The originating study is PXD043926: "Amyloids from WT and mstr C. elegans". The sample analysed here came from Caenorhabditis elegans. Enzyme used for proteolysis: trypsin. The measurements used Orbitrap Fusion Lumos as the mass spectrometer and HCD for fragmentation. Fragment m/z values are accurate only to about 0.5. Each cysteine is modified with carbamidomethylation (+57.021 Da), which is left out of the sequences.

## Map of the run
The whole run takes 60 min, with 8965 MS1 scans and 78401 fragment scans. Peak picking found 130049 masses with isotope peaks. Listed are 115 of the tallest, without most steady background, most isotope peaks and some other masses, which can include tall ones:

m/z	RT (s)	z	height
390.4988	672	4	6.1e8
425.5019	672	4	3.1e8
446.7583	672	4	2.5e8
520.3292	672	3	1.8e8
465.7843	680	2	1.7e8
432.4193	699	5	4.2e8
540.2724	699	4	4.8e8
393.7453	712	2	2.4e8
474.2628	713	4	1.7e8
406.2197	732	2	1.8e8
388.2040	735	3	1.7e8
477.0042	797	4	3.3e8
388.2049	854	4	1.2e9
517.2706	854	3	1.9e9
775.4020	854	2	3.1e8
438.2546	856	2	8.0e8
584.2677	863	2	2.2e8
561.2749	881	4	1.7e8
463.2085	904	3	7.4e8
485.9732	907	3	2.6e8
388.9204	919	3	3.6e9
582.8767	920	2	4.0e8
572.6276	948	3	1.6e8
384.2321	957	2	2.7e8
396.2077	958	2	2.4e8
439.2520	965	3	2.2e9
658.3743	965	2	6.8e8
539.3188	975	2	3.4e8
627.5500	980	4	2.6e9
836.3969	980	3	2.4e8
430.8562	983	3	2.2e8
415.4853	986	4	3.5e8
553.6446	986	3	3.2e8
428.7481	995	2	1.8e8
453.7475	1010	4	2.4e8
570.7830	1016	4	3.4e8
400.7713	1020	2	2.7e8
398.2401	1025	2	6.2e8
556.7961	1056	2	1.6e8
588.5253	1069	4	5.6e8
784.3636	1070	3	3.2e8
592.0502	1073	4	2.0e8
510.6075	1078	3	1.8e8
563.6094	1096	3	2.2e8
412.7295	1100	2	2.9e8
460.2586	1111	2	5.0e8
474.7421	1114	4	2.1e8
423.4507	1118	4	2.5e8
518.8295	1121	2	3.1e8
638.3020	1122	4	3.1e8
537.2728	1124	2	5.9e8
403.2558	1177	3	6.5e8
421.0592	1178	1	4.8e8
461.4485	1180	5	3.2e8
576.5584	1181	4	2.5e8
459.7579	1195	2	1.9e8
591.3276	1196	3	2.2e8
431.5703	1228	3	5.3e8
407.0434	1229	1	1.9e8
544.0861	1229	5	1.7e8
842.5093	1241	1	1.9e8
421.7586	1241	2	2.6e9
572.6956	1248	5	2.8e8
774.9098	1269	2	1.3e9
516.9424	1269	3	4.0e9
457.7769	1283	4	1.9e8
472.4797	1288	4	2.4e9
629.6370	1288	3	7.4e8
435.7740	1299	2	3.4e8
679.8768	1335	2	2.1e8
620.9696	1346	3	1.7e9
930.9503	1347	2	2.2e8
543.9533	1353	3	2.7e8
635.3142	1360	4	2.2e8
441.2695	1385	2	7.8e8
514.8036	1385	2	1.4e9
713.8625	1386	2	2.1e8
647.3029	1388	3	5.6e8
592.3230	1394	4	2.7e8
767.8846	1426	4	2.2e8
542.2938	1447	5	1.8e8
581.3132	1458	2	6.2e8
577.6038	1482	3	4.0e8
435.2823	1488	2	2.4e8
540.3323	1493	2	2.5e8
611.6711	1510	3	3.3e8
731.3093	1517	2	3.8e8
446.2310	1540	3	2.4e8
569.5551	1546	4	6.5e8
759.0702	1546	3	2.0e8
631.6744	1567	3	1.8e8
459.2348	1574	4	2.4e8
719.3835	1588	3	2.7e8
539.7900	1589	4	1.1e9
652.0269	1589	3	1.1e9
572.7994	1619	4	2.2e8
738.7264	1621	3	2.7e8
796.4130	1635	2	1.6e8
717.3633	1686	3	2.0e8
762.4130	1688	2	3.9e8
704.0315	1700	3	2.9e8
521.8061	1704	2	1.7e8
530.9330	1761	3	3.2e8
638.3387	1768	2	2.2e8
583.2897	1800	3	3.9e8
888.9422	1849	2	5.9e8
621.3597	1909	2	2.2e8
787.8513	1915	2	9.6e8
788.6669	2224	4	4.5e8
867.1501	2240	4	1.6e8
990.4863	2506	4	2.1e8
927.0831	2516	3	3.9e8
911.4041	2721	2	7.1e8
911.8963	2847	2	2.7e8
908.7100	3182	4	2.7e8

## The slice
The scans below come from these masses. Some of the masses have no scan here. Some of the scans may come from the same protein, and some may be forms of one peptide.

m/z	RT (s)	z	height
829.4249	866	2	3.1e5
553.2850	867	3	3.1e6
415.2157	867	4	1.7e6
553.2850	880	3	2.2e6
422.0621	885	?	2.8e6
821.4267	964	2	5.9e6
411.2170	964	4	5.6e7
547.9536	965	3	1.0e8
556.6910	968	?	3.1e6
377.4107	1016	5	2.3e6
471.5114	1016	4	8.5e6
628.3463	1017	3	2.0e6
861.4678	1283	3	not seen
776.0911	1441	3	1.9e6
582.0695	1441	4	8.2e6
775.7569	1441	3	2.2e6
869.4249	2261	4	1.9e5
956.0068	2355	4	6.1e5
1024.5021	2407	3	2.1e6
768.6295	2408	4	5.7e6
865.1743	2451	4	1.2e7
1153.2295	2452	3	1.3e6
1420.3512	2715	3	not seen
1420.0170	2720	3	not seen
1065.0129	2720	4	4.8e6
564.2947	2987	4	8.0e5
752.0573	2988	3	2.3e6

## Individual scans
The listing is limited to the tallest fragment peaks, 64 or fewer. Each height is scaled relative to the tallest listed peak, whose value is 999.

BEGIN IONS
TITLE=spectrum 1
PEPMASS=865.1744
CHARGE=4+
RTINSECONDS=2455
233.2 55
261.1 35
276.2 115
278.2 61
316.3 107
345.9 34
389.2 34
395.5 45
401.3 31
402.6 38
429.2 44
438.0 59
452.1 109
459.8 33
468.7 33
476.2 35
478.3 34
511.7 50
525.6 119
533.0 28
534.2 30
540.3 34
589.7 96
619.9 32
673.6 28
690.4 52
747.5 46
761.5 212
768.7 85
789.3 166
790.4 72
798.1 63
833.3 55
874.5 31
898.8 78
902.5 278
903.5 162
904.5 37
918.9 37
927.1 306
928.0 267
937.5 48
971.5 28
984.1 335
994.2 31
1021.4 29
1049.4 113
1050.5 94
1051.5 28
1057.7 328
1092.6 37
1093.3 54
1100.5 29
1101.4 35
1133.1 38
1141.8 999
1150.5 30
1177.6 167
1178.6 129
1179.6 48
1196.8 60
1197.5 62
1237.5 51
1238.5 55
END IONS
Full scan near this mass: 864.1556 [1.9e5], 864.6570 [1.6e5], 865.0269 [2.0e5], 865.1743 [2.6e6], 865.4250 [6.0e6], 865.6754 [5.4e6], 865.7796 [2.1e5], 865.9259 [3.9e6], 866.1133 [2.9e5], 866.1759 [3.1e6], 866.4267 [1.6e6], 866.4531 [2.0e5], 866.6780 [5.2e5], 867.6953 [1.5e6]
Ion assignments: 278.2 y2 +MK, 478.3 y4 +SI, 971.5 y8, 1100.5 y9 +E, 1237.5 y10 +H, 768.7 y14^2, 927.1 y17^2 +GME, 1092.6 y20^2 +AFI, 690.4 b5, 789.3 b6 +V, 902.5 b7 +L, 452.1 b7^2, 1049.4 b8 +F, 525.6 b8^2, 1177.6 b9 +Q, 589.7 b9^2, 261.1 y2-NH3, 276.2 a2, 874.5 a7, 761.5 y21^3 or a6, 790.4 b6+i, 903.5 b7+i, 1050.5 b8+i, 1178.6 b9+i
Ranked matches:
1. FRCPEVLFQPAFIGMEGAGIHETTYQSIMK | 99%

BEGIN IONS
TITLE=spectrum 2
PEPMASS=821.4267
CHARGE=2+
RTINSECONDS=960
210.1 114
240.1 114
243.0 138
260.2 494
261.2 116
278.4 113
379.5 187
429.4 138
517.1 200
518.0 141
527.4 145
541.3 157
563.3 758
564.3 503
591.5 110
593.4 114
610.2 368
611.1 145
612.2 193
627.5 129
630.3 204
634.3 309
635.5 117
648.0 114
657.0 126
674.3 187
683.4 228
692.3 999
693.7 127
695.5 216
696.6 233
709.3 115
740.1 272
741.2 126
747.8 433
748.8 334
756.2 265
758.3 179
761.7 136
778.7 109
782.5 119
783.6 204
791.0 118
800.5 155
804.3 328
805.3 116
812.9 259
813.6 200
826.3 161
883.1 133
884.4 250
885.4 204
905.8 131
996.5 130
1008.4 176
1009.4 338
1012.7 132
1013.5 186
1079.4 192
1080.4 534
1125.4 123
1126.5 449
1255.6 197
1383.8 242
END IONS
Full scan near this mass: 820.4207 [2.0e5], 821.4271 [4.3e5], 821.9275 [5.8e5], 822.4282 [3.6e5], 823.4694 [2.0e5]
Ion assignments: 563.3 y5, 634.3 y6 +A, 884.4 y8 +HL, 692.3 y12^2, 517.1 b4, 630.3 b5 +I, 758.3 b6 +Q, 1008.4 b8 +HL, 260.2 b2 or y2-H2O
Ranked matches:
1. MQKEIQHLAPSTMK | 99%

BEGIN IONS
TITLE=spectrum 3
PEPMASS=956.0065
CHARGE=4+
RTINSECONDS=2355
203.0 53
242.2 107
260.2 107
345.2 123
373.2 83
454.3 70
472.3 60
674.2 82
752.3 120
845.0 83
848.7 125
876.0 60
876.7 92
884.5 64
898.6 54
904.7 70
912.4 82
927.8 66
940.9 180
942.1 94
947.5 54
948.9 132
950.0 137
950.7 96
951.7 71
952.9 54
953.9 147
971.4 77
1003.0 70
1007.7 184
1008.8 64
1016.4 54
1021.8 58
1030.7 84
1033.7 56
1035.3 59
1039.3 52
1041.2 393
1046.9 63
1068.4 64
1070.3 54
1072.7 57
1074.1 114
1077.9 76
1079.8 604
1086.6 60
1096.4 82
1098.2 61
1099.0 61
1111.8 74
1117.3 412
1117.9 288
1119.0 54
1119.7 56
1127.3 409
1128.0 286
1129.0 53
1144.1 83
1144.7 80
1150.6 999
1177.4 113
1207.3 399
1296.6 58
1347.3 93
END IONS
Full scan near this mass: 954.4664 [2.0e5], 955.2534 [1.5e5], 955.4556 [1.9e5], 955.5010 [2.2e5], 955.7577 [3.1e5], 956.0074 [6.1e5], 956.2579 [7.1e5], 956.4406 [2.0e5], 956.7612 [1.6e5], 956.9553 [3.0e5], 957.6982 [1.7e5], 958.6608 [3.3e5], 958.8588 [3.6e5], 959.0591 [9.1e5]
Ion assignments: 674.2 y12^2, 876.0 y16^2, 940.9 y17^2 +E, 1127.3 y20^2 +PIY, 950.0 y26^3, 1041.2 y29^3 +TGD, 1117.3 y31^3 +LD, 260.2 b3 +TTG, 373.2 b4 +I, 472.3 b5 +V, 1030.7 b11, 242.2 b3-H2O, 454.3 b5-H2O, 1007.7 b29^3 or y28^3
Ranked matches:
1. TTGIVLDTGDGVTHTVPIYEGYALPHAIQRLDLAGR picked at isotope +1 | 90%

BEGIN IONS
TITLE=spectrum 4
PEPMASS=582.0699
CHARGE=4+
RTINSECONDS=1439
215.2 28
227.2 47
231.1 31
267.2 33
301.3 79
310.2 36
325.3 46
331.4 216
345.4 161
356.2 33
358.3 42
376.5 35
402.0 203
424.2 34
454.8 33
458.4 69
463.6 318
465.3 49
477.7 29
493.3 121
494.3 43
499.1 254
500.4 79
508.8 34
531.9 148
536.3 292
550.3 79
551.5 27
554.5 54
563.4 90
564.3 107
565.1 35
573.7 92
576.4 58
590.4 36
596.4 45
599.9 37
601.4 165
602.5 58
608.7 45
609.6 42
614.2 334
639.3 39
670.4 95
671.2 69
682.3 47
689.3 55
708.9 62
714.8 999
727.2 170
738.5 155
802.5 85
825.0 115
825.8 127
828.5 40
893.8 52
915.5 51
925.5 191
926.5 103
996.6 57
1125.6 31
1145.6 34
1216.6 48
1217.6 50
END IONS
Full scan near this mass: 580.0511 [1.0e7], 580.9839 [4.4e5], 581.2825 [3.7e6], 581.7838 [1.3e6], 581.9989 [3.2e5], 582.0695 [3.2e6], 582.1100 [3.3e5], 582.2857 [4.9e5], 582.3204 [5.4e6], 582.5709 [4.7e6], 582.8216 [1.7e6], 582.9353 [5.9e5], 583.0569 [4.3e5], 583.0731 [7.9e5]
Ion assignments: 601.4 y5, 301.3 y5^2, 828.5 y7 +LN, 925.5 y8 +P, 463.6 y8^2, 996.6 y9 +A, 499.1 y9^2, 1125.6 y10 +E, 563.4 y10^2, 614.2 y11^2 +T, 670.4 y12^2 +L, 727.2 y13^2 +L, 825.0 y15^2 +PV, 893.8 y16^2 +H, 714.8 y19^3 +PEE, 738.5 y20^3 +A, 602.5 y5+i, 926.5 y8+i
Ranked matches:
1. IAPEEHPVLLTEAPLNPKSNR | 99%

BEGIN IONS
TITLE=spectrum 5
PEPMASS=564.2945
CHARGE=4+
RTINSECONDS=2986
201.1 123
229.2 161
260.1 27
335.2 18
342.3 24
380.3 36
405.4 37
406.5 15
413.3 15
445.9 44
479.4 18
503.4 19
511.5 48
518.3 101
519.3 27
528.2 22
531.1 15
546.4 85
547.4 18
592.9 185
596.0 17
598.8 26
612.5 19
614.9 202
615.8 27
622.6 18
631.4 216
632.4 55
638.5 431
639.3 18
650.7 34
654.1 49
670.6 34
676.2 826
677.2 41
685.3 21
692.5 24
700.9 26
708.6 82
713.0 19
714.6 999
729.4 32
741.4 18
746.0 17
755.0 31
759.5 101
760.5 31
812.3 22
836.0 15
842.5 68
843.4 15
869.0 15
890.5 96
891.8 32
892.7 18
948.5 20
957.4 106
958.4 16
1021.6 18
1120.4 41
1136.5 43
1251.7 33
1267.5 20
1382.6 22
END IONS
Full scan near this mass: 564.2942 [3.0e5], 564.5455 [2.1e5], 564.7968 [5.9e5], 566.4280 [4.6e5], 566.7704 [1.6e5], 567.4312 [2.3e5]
Ion assignments: 405.4 y3 +TER, 518.3 y4 +L, 631.4 y5 +I, 759.5 y6 +K, 380.3 y6^2, 890.5 y7 +M, 445.9 y7^2, 1021.6 y8 +M, 511.5 y8^2, 592.9 y9^2 +Y, 700.9 y11^2 +TD, 614.9 y15^3, 957.4 y16^2 +A, 638.5 y16^3, 676.2 y17^3 +L, 714.6 y18^3 +D, 229.2 b2 +LD, 342.3 b3 +L, 413.3 b4 +A, 741.4 b7 +GRD, 812.3 b14^2, 708.6 y18-H2O^3, 201.1 a2, 519.3 y4+i, 632.4 y5+i, 760.5 y6+i
Ranked matches:
1. LDLAGRDLTDYMMKILTER | 99%

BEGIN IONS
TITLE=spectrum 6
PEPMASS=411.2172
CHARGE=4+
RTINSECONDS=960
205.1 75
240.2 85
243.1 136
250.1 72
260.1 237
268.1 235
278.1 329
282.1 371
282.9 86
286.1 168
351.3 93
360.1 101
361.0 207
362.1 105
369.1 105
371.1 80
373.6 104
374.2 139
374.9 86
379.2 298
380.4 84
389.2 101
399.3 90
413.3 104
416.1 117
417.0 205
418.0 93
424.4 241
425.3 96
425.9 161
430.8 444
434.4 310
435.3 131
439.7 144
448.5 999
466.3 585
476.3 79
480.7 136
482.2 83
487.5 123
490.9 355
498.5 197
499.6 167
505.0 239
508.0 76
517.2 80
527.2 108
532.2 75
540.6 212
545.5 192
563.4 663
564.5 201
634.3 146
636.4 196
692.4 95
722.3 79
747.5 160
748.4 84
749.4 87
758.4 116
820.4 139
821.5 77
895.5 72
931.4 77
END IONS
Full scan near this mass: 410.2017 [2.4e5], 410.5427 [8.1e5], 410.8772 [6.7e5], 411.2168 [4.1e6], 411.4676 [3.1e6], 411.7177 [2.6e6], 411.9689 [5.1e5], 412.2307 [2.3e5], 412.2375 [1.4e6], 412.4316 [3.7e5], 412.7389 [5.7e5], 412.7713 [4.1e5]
The same neutral mass as scan 2, in a different charge state and at about the same time. Recurring here: scan 2's b4, b6, y6 and y12^2.
Ion assignments: 278.1 y2 +MK, 379.2 y3 +T, 466.3 y4 +S, 282.1 y5^2 +P, 634.3 y6 +A, 747.5 y7 +L, 374.2 y7^2, 692.4 y12^2, 260.1 b2 +MQ, 517.2 b4 +KE, 758.4 b6 +IQ, 895.5 b7 +H, 448.5 b7^2, 505.0 b8^2 +L, 540.6 b9^2 +A, 243.1 b2-NH3, 371.1 b3-NH3, 563.4 y10^2 or y5
Ranked matches:
1. MQKEIQHLAPSTMK | 99%

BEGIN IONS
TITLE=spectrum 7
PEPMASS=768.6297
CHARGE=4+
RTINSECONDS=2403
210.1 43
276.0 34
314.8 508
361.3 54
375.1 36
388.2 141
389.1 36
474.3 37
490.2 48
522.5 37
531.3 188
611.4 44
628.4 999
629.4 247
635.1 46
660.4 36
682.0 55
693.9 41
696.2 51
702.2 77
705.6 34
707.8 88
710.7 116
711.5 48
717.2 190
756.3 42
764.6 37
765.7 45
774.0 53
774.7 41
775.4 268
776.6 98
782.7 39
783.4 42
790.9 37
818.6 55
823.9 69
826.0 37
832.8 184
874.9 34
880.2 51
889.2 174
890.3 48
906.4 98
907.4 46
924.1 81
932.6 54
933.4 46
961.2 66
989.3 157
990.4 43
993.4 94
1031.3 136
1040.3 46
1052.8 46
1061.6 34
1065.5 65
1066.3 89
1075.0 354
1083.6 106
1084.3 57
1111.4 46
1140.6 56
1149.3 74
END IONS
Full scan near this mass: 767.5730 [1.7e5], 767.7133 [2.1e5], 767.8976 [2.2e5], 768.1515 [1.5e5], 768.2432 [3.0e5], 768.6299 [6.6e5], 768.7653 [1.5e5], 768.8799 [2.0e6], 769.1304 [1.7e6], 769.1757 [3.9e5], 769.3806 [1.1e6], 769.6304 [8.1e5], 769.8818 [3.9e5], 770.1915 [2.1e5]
Ion assignments: 361.3 y3 +ADR, 474.3 y4 +I, 531.3 y5 +G, 628.4 y6 +P, 314.8 y6^2, 775.4 y7 +F, 388.2 y7^2, 906.4 y8 +M, 993.4 y9 +S, 276.0 b2 +CD, 375.1 b3 +V, 490.2 b4 +D, 832.8 b14^2, 889.2 b15^2 +L, 932.6 b16^2 +S, 961.2 b17^2 +G, 989.3 b18^2 +G, 1083.6 b20^2 +TS, 1031.3 b19-H2O^2, 1075.0 b20-H2O^2 or b20-NH3^2, 629.4 y6+i, 776.6 y7+i, 907.4 y8+i
Ranked matches:
1. CDVDIRKDLYANTVLSGGTSMFPGIADR | 99%

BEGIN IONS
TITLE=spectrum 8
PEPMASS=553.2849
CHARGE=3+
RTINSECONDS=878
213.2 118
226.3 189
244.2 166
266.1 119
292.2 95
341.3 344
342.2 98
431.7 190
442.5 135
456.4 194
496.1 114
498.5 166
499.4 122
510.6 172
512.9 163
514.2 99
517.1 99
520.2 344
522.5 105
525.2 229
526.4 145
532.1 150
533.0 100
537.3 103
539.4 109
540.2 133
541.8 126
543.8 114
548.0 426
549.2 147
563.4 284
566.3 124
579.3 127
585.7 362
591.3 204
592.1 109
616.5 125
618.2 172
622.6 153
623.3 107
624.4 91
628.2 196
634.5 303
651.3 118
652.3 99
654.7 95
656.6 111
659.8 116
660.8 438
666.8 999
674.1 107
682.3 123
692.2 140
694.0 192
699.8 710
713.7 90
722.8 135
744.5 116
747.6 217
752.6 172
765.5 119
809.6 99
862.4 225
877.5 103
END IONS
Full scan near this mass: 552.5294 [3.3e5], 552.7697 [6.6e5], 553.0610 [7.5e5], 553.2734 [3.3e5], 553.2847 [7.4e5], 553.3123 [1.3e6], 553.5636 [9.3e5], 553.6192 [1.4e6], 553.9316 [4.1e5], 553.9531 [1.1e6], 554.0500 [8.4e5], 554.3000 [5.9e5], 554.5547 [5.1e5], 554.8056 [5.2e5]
Against scan 6, the neutral mass is about 15.99 Da heavier. The peaks in common include scan 6's y6, y7 and y12^2. Moved by the same mass, divided by the ion's charge: that scan's b7^2 to 456.4, b8^2 to 512.9.
Ion assignments: 563.4 y5, 634.5 y6 +A, 747.6 y7 +L, 628.2 y11^2, 692.2 y12^2 +K, 456.4 b7^2, 512.9 b8^2 +L, 616.5 y6-H2O
Ranked matches:
1. M[Oxidation]QKEIQHLAPSTMK | 95%

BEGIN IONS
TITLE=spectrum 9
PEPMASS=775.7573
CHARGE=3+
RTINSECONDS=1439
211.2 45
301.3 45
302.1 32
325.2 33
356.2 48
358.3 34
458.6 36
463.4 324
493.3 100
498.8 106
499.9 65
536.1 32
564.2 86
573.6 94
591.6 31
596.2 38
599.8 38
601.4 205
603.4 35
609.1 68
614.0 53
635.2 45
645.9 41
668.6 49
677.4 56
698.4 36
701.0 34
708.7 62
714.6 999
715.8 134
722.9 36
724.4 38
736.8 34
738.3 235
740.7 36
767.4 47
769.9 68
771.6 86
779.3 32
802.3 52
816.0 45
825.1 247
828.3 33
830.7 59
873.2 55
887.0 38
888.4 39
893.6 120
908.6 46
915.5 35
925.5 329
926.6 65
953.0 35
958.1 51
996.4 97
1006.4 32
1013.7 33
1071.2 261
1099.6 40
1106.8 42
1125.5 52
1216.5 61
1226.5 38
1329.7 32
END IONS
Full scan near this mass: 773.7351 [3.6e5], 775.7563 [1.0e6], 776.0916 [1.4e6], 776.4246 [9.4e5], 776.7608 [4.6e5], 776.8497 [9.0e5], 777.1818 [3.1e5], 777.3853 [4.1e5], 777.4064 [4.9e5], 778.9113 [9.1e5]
The same neutral mass as scan 4, at another charge and at about the same time. Recurring here: that scan's y9, y9^2, y10, y11^2, y15^2, y16^2, y19^3 and y20^3.
Ion assignments: 601.4 y5, 925.5 y8 +PLN, 463.4 y8^2, 996.4 y9 +A, 498.8 y9^2, 1125.5 y10 +E, 614.0 y11^2 +T, 825.1 y15^2, 893.6 y16^2 +H, 958.1 y17^2 +E, 1071.2 y19^2 +PE, 714.6 y19^3, 1106.8 y20^2 +A, 738.3 y20^3, 677.4 b6, 1099.6 b10, 1329.7 b12 +TE, 701.0 b13^2 +A, 698.4 y6-NH3, 926.6 y8+i
Ranked matches:
1. IAPEEHPVLLTEAPLNPKSNR | 99%

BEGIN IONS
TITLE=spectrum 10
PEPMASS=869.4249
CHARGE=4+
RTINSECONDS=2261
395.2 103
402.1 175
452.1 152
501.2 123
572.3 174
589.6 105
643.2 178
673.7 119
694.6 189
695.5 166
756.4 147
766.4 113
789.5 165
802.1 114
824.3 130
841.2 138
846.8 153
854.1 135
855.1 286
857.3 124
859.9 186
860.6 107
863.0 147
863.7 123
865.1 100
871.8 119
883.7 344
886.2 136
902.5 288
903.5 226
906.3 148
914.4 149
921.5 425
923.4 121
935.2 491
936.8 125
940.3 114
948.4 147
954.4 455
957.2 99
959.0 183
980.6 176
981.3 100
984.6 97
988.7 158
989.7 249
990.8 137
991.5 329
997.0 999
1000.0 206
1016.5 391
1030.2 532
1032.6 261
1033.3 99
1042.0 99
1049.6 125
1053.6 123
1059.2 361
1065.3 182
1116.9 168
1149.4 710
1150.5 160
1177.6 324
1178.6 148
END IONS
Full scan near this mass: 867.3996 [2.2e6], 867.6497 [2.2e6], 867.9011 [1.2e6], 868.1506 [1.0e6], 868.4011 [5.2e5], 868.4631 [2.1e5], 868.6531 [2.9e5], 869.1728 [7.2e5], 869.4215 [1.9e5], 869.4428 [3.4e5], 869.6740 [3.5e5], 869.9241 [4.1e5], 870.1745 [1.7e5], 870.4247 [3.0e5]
Ion assignments: 886.2 y7, 841.2 y15^2, 906.3 y16^2 +M, 935.2 y17^2 +G, 991.5 y18^2 +I, 1065.3 y19^2 +F, 1149.4 y21^2 +PA, 789.5 b6, 395.2 b6^2, 902.5 b7 +L, 1049.6 b8 +F, 1177.6 b9 +Q, 589.6 b9^2, 1178.6 b9+i
Ranked matches:
1. FRCPEVLFQPAFIGMEGAGIHETTYQSIM[Oxidation]K picked at isotope +1 | 80%
2. FRCPEVLFQPAFIGM[Oxidation]EGAGIHETTYQSIMK picked at isotope +1 | 10%

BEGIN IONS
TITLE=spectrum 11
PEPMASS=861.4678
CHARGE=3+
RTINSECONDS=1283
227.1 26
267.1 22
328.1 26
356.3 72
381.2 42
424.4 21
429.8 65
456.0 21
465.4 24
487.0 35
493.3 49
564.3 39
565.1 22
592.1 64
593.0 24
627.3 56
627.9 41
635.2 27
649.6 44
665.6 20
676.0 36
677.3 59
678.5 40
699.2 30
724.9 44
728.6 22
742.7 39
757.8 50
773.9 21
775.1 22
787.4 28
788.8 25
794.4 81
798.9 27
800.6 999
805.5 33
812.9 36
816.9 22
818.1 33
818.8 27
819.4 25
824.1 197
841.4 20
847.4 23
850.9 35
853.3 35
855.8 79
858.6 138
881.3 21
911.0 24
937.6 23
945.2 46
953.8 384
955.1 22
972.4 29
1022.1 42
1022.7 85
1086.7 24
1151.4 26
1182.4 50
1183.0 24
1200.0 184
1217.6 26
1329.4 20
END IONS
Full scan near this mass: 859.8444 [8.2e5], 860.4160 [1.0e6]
Relative to scan 4, this peptide measures about 257.13 Da heavier. Moved by the same mass, divided by the ion's charge: scan 4's y5 to 858.6 (y7 here), y9^2 to 627.3 (y11^2 here), y15^2 to 953.8 (y17^2 here), y16^2 to 1022.1 (y18^2 here), y19^3 to 800.6 (y21^3 here).
Ion assignments: 858.6 y7, 627.3 y11^2, 953.8 y17^2, 1022.1 y18^2 +H, 1086.7 y19^2 +E, 1200.0 y21^2 +PE, 800.6 y21^3, 824.1 y22^3 +A, 677.3 b6, 665.6 b12^2, 841.4 y7-NH3, 794.4 y21-H2O^3 or y21-NH3^3
Ranked matches:
1. IAPEEHPVLLTEAPLNPKSNREK | 99%

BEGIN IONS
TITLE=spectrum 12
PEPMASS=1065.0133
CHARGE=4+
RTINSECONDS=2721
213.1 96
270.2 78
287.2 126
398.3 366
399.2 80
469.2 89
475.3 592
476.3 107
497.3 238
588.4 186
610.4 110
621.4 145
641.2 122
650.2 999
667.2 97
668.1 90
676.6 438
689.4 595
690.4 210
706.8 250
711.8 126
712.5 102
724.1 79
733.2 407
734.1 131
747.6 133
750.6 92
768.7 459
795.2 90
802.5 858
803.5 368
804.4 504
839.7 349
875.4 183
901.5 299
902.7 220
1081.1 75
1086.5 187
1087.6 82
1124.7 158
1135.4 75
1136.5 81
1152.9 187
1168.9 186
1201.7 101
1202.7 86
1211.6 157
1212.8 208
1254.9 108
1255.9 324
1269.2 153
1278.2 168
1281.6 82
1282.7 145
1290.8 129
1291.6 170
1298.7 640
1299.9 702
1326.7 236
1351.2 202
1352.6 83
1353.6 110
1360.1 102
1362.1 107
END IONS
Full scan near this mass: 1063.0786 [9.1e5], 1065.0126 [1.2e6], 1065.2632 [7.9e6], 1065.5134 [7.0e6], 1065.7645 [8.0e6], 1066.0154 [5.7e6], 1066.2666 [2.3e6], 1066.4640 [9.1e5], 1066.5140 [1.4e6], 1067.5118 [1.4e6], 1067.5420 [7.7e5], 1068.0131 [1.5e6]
Ion assignments: 475.3 y4, 588.4 y5 +I, 689.4 y6 +T, 802.5 y7 +I, 901.5 y8 +V, 1086.5 y10 +GQ, 1201.7 y11 +D, 1298.7 y12 +P, 650.2 y12^2, 1081.1 y19^2, 1124.7 y20^2 +S, 1211.6 y22^2 +SS, 1290.8 y24^2 +AS, 1135.4 b9, 676.6 b11^2 +SE, 733.2 b12^2 +L, 768.7 b13^2 +A, 839.7 b15^2 +AA, 287.2 y2-NH3, 724.1 b12-H2O^2, 1281.6 y12-NH3 or y24-H2O^2, 1362.1 y26^2 or b38^3, 476.3 y4+i, 690.4 y6+i, 803.5 y7+i, 902.7 y8+i, 1087.6 y10+i, 1202.7 y11+i
Ranked matches:
1. LCYVAHDFESELAAAASSSSLEKSYELPDGQVITIGNER | 99%

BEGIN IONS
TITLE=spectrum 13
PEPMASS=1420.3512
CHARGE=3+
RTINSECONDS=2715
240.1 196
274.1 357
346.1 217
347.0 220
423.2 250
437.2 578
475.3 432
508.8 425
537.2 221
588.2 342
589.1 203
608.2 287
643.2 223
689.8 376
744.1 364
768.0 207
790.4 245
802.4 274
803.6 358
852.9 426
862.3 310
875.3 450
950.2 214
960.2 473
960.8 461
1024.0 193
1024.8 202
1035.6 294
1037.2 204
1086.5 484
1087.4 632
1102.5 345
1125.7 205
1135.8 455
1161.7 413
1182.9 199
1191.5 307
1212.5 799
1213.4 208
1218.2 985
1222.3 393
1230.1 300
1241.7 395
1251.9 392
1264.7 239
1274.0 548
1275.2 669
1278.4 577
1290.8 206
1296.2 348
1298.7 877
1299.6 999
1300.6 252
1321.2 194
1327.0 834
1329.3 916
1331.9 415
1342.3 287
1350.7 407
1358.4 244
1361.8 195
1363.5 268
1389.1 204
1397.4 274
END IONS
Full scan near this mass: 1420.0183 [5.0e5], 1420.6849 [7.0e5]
Ion assignments: 475.3 y4, 588.2 y5 +I, 802.4 y7 +IT, 1086.5 y10 +GQV, 1298.7 y12 +PD, 960.2 y17^2, 1024.8 y18^2 +E, 1290.8 y24^2, 1361.8 y26^2 +AA, 1397.4 y27^2 +A, 274.1 b2 +LC, 437.2 b3 +Y
Ranked matches:
1. LCYVAHDFESELAAAASSSSLEKSYELPDGQVITIGNER picked at isotope +2 | 90%

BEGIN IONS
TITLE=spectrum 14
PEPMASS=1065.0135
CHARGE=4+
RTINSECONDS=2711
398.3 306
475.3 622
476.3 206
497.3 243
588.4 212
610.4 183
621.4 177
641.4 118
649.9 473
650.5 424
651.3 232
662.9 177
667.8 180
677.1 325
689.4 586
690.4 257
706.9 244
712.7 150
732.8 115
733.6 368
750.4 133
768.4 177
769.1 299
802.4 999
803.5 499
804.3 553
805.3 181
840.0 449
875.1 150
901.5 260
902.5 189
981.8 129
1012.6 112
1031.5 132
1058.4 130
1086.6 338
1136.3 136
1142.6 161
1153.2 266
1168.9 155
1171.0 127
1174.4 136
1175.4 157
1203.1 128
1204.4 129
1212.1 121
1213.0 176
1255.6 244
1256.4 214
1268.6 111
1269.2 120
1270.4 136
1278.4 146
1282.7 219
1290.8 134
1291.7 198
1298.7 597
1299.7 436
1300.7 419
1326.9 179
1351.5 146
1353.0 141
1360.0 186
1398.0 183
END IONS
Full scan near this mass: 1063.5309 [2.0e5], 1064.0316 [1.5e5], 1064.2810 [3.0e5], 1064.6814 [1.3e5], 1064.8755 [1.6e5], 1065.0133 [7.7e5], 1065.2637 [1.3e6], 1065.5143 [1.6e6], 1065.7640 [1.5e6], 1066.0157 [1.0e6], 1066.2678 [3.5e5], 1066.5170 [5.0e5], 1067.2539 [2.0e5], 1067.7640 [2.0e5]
The same precursor as scan 12 and at about the same time. The peaks in common include scan 12's y5, y6, y7, y8, y10, y12, y12^2 and y24^2.
Ion assignments: 475.3 y4, 588.4 y5 +I, 689.4 y6 +T, 802.4 y7 +I, 901.5 y8 +V, 1086.6 y10 +GQ, 1298.7 y12 +PD, 649.9 y12^2, 750.4 y20^3, 1290.8 y24^2, 1351.5 b11, 732.8 b12^2 +L, 768.4 b13^2 +A, 804.3 b14^2 +A, 875.1 b16^2 +AA, 1012.6 y29^3 or y9-NH3, 476.3 y4+i, 690.4 y6+i, 803.5 y7+i, 902.5 y8+i, 1299.7 y12+i
Ranked matches:
1. LCYVAHDFESELAAAASSSSLEKSYELPDGQVITIGNER | 90%

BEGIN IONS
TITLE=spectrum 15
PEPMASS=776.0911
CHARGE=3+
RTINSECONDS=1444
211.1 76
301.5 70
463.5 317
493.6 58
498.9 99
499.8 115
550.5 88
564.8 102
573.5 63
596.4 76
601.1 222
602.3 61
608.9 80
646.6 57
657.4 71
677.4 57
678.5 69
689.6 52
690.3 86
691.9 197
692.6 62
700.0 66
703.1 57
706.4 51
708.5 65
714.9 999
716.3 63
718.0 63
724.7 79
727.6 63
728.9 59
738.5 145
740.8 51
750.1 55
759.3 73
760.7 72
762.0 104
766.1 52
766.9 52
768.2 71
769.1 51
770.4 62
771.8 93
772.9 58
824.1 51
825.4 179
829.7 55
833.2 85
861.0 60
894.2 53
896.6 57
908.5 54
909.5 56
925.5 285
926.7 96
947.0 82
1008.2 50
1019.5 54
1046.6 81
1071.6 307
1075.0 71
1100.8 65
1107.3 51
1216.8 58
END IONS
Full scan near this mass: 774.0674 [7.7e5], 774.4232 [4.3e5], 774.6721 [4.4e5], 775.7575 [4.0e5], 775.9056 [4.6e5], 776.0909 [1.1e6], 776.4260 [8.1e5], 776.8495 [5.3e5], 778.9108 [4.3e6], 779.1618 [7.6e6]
Ion assignments: 716.3 y6, 463.5 y8^2 +PL, 727.6 y13^2, 825.4 y15^2 +PV, 894.2 y16^2 +H, 1071.6 y19^2 +PEE, 714.9 y19^3, 1107.3 y20^2 +A, 738.5 y20^3, 677.4 b6, 550.5 b10^2, 1019.5 b19^2, 908.5 y8-H2O, 909.5 y8-NH3, 691.9 b13-H2O^2, 601.1 b11^2 or y5
Ranked matches:
1. IAPEEHPVLLTEAPLN[Deamidated]PKSNR | 35%
2. IAPEEHPVLLTEAPLNPKSNR picked at isotope +1 | 25%
3. IAPEEHPVLLTEAPLNPKSN[Deamidated]R | 15%

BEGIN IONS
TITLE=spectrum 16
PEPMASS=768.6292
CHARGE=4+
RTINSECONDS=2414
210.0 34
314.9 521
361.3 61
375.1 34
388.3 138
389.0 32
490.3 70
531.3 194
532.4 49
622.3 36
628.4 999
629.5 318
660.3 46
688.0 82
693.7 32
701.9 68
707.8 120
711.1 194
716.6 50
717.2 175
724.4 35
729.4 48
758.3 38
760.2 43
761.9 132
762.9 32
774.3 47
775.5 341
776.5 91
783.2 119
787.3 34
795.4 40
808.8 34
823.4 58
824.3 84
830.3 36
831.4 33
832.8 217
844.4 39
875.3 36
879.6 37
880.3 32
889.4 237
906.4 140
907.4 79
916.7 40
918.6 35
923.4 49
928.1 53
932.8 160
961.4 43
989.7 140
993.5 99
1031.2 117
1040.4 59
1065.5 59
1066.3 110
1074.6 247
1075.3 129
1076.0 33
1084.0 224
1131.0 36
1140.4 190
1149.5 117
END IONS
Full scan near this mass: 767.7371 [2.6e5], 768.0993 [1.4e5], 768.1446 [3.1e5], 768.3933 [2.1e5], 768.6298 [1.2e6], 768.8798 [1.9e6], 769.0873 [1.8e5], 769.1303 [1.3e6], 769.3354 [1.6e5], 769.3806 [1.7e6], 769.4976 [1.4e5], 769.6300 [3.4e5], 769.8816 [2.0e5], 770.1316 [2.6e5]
Same precursor as scan 7 and at about the same time. Shared peaks include scan 7's y3, y5, y6, y6^2, y7, y7^2, y8 and y9.
Ion assignments: 361.3 y3 +ADR, 531.3 y5 +GI, 628.4 y6 +P, 314.9 y6^2, 775.5 y7 +F, 388.3 y7^2, 906.4 y8 +M, 993.5 y9 +S, 375.1 b3 +CDV, 490.3 b4 +D, 783.2 b13^2, 832.8 b14^2 +V, 989.7 b18^2, 1149.5 b21^2 +TSM, 1031.2 b19-H2O^2, 1074.6 b20-H2O^2, 889.4 b15^2 or y8-NH3, 932.8 b16^2 or y26^3, 1084.0 b20^2 or y21-H2O^2, 532.4 y5+i, 629.5 y6+i, 776.5 y7+i, 907.4 y8+i
Ranked matches:
1. CDVDIRKDLYANTVLSGGTSMFPGIADR | 99%

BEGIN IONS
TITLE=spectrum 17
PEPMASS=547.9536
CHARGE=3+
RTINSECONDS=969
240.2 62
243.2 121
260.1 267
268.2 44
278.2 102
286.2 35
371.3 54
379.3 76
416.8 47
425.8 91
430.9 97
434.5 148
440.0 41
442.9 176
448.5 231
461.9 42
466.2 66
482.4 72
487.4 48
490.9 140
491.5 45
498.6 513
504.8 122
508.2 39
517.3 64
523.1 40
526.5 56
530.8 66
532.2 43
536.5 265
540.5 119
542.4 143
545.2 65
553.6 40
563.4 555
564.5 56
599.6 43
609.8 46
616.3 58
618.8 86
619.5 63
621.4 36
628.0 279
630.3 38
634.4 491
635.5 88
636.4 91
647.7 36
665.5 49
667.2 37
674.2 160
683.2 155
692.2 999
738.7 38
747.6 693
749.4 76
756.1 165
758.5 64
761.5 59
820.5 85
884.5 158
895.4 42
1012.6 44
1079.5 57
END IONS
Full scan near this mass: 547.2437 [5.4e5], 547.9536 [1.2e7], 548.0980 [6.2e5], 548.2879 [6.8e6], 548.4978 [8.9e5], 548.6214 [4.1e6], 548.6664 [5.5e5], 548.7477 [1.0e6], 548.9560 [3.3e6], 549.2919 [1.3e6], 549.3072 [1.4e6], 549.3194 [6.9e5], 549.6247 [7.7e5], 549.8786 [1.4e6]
The same neutral mass as scan 2, at another charge and at about the same time. The peaks in common include scan 2's b4, b5, b6, y5, y6, y8 and y12^2.
Ion assignments: 278.2 y2 +MK, 379.3 y3 +T, 466.2 y4 +S, 563.4 y5 +P, 634.4 y6 +A, 747.6 y7 +L, 884.5 y8 +H, 442.9 y8^2, 1012.6 y9 +Q, 628.0 y11^2 +EI, 692.2 y12^2 +K, 756.1 y13^2 +Q, 260.1 b2 +MQ, 517.3 b4 +KE, 630.3 b5 +I, 758.5 b6 +Q, 895.4 b7 +H, 448.5 b7^2, 504.8 b8^2 +L, 540.5 b9^2 +A, 243.2 b2-NH3, 683.2 b12^2 or y12-H2O^2, 542.4 precursor-H2O^3, 564.5 y5+i, 635.5 y6+i
Ranked matches:
1. MQKEIQHLAPSTMK | 99%

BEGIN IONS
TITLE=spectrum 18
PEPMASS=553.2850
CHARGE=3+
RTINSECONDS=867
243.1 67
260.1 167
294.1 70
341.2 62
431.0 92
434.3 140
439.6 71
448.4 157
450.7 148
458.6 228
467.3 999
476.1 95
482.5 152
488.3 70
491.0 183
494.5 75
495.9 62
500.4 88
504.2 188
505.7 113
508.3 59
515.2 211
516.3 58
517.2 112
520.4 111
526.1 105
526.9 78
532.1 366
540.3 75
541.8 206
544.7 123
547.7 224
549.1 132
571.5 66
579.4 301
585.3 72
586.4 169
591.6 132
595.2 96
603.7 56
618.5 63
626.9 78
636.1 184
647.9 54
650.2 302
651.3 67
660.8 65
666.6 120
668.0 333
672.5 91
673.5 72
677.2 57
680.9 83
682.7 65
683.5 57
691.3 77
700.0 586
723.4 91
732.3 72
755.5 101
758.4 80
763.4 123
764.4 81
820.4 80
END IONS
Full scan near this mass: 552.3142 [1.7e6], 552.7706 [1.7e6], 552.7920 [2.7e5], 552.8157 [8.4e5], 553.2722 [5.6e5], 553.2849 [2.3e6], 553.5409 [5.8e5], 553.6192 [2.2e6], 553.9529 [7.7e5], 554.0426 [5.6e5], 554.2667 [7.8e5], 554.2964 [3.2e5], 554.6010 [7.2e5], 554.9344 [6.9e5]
Relative to scan 6, the neutral mass is about 15.99 Da heavier. The peaks in common include scan 6's b2, b4, b6, b7^2 and b9^2. Moved by the same mass, divided by the ion's charge: scan 6's y2 to 294.1, y6 to 650.2, y7 to 763.4, y12^2 to 700.0.
Ion assignments: 294.1 y2 +M[Oxidation]K, 579.4 y5 +PST, 650.2 y6 +A, 763.4 y7 +L, 450.7 y8^2 +H, 571.5 y10^2 +IQ, 636.1 y11^2 +E, 700.0 y12^2 +K, 467.3 y12^3, 260.1 b2 +MQ, 517.2 b4 +KE, 758.4 b6 +IQ, 448.4 b7^2 +H, 540.3 b9^2 +LA, 626.9 y11-H2O^2, 243.1 b2-NH3, 651.3 y6+i
Ranked matches:
1. MQKEIQHLAPSTM[Oxidation]K | 99%

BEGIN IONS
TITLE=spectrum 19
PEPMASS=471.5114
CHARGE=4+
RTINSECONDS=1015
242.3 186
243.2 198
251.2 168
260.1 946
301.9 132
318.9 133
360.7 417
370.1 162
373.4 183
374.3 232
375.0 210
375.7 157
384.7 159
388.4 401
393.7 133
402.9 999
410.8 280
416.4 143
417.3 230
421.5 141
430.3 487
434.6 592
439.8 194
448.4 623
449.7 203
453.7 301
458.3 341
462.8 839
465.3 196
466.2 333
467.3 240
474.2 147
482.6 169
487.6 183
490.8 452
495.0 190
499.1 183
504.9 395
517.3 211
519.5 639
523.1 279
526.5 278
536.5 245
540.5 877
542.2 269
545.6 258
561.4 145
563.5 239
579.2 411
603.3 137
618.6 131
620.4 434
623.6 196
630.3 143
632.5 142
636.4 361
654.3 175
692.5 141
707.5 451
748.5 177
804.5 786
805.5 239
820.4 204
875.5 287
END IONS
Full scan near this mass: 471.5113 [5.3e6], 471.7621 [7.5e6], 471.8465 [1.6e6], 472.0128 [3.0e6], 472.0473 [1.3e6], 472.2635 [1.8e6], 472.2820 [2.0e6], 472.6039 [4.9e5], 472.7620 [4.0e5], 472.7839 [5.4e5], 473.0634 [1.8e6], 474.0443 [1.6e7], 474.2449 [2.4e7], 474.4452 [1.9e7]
Against scan 6, the neutral mass is about 241.18 Da heavier. Recurring here: that scan's b4, b7^2, b8^2 and b9^2. Moved by the same mass, divided by the ion's charge: scan 6's y2 to 519.5 (y4 here), y3 to 620.4 (y5 here), y4 to 707.5 (y6 here), y5^2 to 402.9 (y7^2 here), y6 to 875.5 (y8 here).
Ion assignments: 388.4 y3 +KIK, 519.5 y4 +M, 620.4 y5 +T, 707.5 y6 +S, 804.5 y7 +P, 402.9 y7^2, 875.5 y8 +A, 495.0 y9^2 +L, 563.5 y10^2 +H, 517.3 b4, 630.3 b5 +I, 448.4 b7^2 +QH, 504.9 b8^2 +L, 540.5 b9^2 +A, 360.7 b9^3, 632.5 b11^2 +PS, 243.2 b2-NH3 or y2-NH3, 260.1 y2 or b2, 542.2 b14^3 or y14^3, 748.5 y13^2 or b13^2, 805.5 y7+i
Ranked matches:
1. MQKEIQHLAPSTMKIK | 99%

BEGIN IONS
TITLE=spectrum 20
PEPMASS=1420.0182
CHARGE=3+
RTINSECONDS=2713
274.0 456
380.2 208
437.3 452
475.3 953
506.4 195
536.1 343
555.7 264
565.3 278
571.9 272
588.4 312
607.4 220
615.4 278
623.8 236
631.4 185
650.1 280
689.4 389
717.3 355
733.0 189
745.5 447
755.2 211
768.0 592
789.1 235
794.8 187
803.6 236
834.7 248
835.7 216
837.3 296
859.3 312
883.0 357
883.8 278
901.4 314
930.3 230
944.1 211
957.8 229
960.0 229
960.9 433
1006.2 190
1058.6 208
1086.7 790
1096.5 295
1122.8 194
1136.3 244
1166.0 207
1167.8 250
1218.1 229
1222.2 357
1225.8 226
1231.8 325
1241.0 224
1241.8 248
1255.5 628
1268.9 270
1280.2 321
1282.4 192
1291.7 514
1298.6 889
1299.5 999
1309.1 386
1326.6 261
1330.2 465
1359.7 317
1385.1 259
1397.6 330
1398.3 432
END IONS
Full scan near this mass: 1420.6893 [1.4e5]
Ion assignments: 475.3 y4, 588.4 y5 +I, 689.4 y6 +T, 901.4 y8 +VI, 1086.7 y10 +GQ, 1298.6 y12 +PD, 650.1 y12^2, 960.0 y17^2, 1255.5 y23^2, 837.3 y23^3, 1326.6 y25^2 +AA, 1397.6 y27^2 +AA, 274.0 b2 +LC, 437.3 b3 +Y, 536.1 b4 +V, 607.4 b5 +A, 859.3 b7 +HD, 733.0 b12^2, 1096.5 b21-H2O^2
Ranked matches:
1. LCYVAHDFESELAAAASSSSLEKSYELPDGQVITIGNER picked at isotope +1 | 99%

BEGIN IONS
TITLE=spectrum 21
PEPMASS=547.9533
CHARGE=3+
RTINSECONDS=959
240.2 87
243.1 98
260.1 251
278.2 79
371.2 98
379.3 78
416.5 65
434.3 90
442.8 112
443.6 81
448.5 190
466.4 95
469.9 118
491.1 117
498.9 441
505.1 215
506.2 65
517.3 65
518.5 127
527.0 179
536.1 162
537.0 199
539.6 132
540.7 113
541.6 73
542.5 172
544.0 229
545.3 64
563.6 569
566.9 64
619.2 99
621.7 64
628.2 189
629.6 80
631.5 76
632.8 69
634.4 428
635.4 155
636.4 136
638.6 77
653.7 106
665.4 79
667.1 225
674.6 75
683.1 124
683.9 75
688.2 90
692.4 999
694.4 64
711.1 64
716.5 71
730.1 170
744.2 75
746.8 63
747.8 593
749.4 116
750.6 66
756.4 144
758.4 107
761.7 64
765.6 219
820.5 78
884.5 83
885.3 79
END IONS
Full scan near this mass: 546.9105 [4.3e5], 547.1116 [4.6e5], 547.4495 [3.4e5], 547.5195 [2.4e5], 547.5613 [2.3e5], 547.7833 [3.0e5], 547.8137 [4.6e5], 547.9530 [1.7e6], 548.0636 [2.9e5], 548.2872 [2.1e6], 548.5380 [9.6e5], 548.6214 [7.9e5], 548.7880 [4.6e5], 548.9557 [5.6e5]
Same neutral mass as scan 2, in a different charge state and at about the same time. The peaks in common include that scan's b4, b6, y6 and y8.
Ion assignments: 278.2 y2 +MK, 379.3 y3 +T, 466.4 y4 +S, 634.4 y6 +AP, 884.5 y8 +HL, 442.8 y8^2, 628.2 y11^2 +EIQ, 260.1 b2 +MQ, 517.3 b4 +KE, 758.4 b6 +IQ, 505.1 b8^2 +HL, 448.5 b7^2 or y4-H2O, 563.6 y10^2 or y5, 683.1 b12^2 or y12-H2O^2, 635.4 y6+i
Ranked matches:
1. MQKEIQHLAPSTMK | 99%

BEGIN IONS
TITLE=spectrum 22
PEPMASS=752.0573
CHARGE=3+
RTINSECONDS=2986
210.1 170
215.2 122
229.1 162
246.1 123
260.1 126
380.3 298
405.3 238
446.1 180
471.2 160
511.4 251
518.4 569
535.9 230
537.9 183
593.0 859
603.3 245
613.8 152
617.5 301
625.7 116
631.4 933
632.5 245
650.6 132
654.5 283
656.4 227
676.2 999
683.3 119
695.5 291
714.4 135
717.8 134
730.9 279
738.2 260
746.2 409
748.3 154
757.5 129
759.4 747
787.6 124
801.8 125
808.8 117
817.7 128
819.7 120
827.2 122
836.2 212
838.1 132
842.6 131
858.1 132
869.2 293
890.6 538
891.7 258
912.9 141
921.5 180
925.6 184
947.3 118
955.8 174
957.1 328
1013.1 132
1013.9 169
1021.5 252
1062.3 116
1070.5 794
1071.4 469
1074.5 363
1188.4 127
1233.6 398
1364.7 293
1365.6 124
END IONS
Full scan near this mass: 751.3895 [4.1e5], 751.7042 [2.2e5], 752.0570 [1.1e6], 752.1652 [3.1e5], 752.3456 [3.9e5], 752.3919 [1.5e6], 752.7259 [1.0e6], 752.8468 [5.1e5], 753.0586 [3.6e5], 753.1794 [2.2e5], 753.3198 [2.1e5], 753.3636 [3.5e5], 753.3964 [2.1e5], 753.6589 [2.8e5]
The same neutral mass as scan 5, in a different charge state and at about the same time. Shared peaks include scan 5's y6, y6^2, y7, y8, y8^2, y9^2, y16^2 and y17^3.
Ion assignments: 405.3 y3 +TER, 518.4 y4 +L, 631.4 y5 +I, 759.4 y6 +K, 380.3 y6^2, 890.6 y7 +M, 1021.5 y8 +M, 511.4 y8^2, 593.0 y9^2 +Y, 650.6 y10^2 +D, 757.5 y12^2 +LT, 921.5 y15^2 +GRD, 957.1 y16^2 +A, 676.2 y17^3 +L, 229.1 b2 +LD, 1070.5 b10, 535.9 b10^2, 1233.6 b11 +Y, 617.5 b11^2, 1364.7 b12 +M, 869.2 b15^2 +MKI, 925.6 b16^2 +L, 748.3 b13^2 or y12-H2O^2, 746.2 precursor-H2O^3, 632.5 y5+i, 891.7 y7+i, 1071.4 b10+i, 1365.6 b12+i
Ranked matches:
1. LDLAGRDLTDYMMKILTER | 99%

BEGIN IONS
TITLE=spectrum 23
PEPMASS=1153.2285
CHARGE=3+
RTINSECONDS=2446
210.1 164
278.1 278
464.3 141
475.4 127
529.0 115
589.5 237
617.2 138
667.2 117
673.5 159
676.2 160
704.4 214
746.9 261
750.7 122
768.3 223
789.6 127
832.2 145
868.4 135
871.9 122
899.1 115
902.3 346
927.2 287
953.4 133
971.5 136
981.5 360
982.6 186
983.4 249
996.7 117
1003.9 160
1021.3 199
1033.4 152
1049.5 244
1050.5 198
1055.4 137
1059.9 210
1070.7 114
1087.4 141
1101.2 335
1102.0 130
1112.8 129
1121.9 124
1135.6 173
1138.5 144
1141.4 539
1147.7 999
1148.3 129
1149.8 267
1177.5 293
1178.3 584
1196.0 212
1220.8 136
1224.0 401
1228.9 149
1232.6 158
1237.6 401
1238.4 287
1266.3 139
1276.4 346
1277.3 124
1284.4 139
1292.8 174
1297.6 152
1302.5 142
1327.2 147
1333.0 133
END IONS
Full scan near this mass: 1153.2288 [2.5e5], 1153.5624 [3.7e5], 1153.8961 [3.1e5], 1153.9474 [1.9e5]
Same neutral mass as scan 1, at another charge and at about the same time. Recurring here: that scan's b7, b8, b9, b9^2, y2, y8, y10 and y17^2.
Ion assignments: 278.1 y2 +MK, 971.5 y8, 1237.6 y10 +HE, 704.4 y12^2 +GI, 927.2 y17^2, 983.4 y18^2 +I, 1141.4 y21^2 +PAF, 464.3 b3 +FRC, 902.3 b7, 1049.5 b8 +F, 1177.5 b9 +Q, 589.5 b9^2, 673.5 b11^2 +PA, 746.9 b12^2 +F, 981.5 b17-H2O^2, 1050.5 b8+i, 1238.4 y10+i
Ranked matches:
1. FRCPEVLFQPAFIGMEGAGIHETTYQSIMK | 99%

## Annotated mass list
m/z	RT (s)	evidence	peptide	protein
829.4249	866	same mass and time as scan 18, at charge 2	MQKEIQHLAPSTM[Oxidation]K	a variant or close relative of act-4
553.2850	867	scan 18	MQKEIQHLAPSTM[Oxidation]K	a variant or close relative of act-4
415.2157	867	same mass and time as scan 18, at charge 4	MQKEIQHLAPSTM[Oxidation]K	a variant or close relative of act-4
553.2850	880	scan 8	M[Oxidation]QKEIQHLAPSTMK	a variant or close relative of act-4
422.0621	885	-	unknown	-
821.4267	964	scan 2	MQKEIQHLAPSTMK	a variant or close relative of act-4
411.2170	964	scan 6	MQKEIQHLAPSTMK	a variant or close relative of act-4
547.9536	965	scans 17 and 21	MQKEIQHLAPSTMK	a variant or close relative of act-4
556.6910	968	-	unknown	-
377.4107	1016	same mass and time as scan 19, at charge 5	MQKEIQHLAPSTMKIK	a variant or close relative of act-4
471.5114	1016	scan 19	MQKEIQHLAPSTMKIK	a variant or close relative of act-4
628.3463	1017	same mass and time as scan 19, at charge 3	MQKEIQHLAPSTMKIK	a variant or close relative of act-4
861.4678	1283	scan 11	IAPEEHPVLLTEAPLNPKSNREK	a variant or close relative of act-4
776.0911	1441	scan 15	IAPEEHPVLLTEAPLN[Deamidated]PKSNR (only a guess)	a variant or close relative of act-4, if the peptide is right
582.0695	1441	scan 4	IAPEEHPVLLTEAPLNPKSNR	a variant or close relative of act-4
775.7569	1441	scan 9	IAPEEHPVLLTEAPLNPKSNR	a variant or close relative of act-4
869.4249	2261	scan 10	FRCPEVLFQPAFIGMEGAGIHETTYQSIM[Oxidation]K picked at isotope +1 (site uncertain)	a variant or close relative of act-4
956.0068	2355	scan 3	TTGIVLDTGDGVTHTVPIYEGYALPHAIQRLDLAGR picked at isotope +1	a variant or close relative of act-4
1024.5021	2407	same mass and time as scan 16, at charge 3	CDVDIRKDLYANTVLSGGTSMFPGIADR	a variant or close relative of act-4
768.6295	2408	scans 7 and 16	CDVDIRKDLYANTVLSGGTSMFPGIADR	a variant or close relative of act-4
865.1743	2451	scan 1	FRCPEVLFQPAFIGMEGAGIHETTYQSIMK	a variant or close relative of act-4
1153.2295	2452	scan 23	FRCPEVLFQPAFIGMEGAGIHETTYQSIMK	a variant or close relative of act-4
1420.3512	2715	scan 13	LCYVAHDFESELAAAASSSSLEKSYELPDGQVITIGNER picked at isotope +2	a variant or close relative of act-4
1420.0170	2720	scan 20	LCYVAHDFESELAAAASSSSLEKSYELPDGQVITIGNER picked at isotope +1	a variant or close relative of act-4
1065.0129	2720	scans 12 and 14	LCYVAHDFESELAAAASSSSLEKSYELPDGQVITIGNER	a variant or close relative of act-4
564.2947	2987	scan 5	LDLAGRDLTDYMMKILTER	a variant or close relative of act-4
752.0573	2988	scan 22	LDLAGRDLTDYMMKILTER	a variant or close relative of act-4

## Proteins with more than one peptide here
- Scans 1, 2, 3, 4, 5, 6, 7, 8, 9, 10, 11, 12, 13, 14, 16, 17, 18, 19, 20, 21, 22 and 23: 9 peptides of Actin-4 (act-4, P10986) or of its close relatives. Scan 15 may belong here too.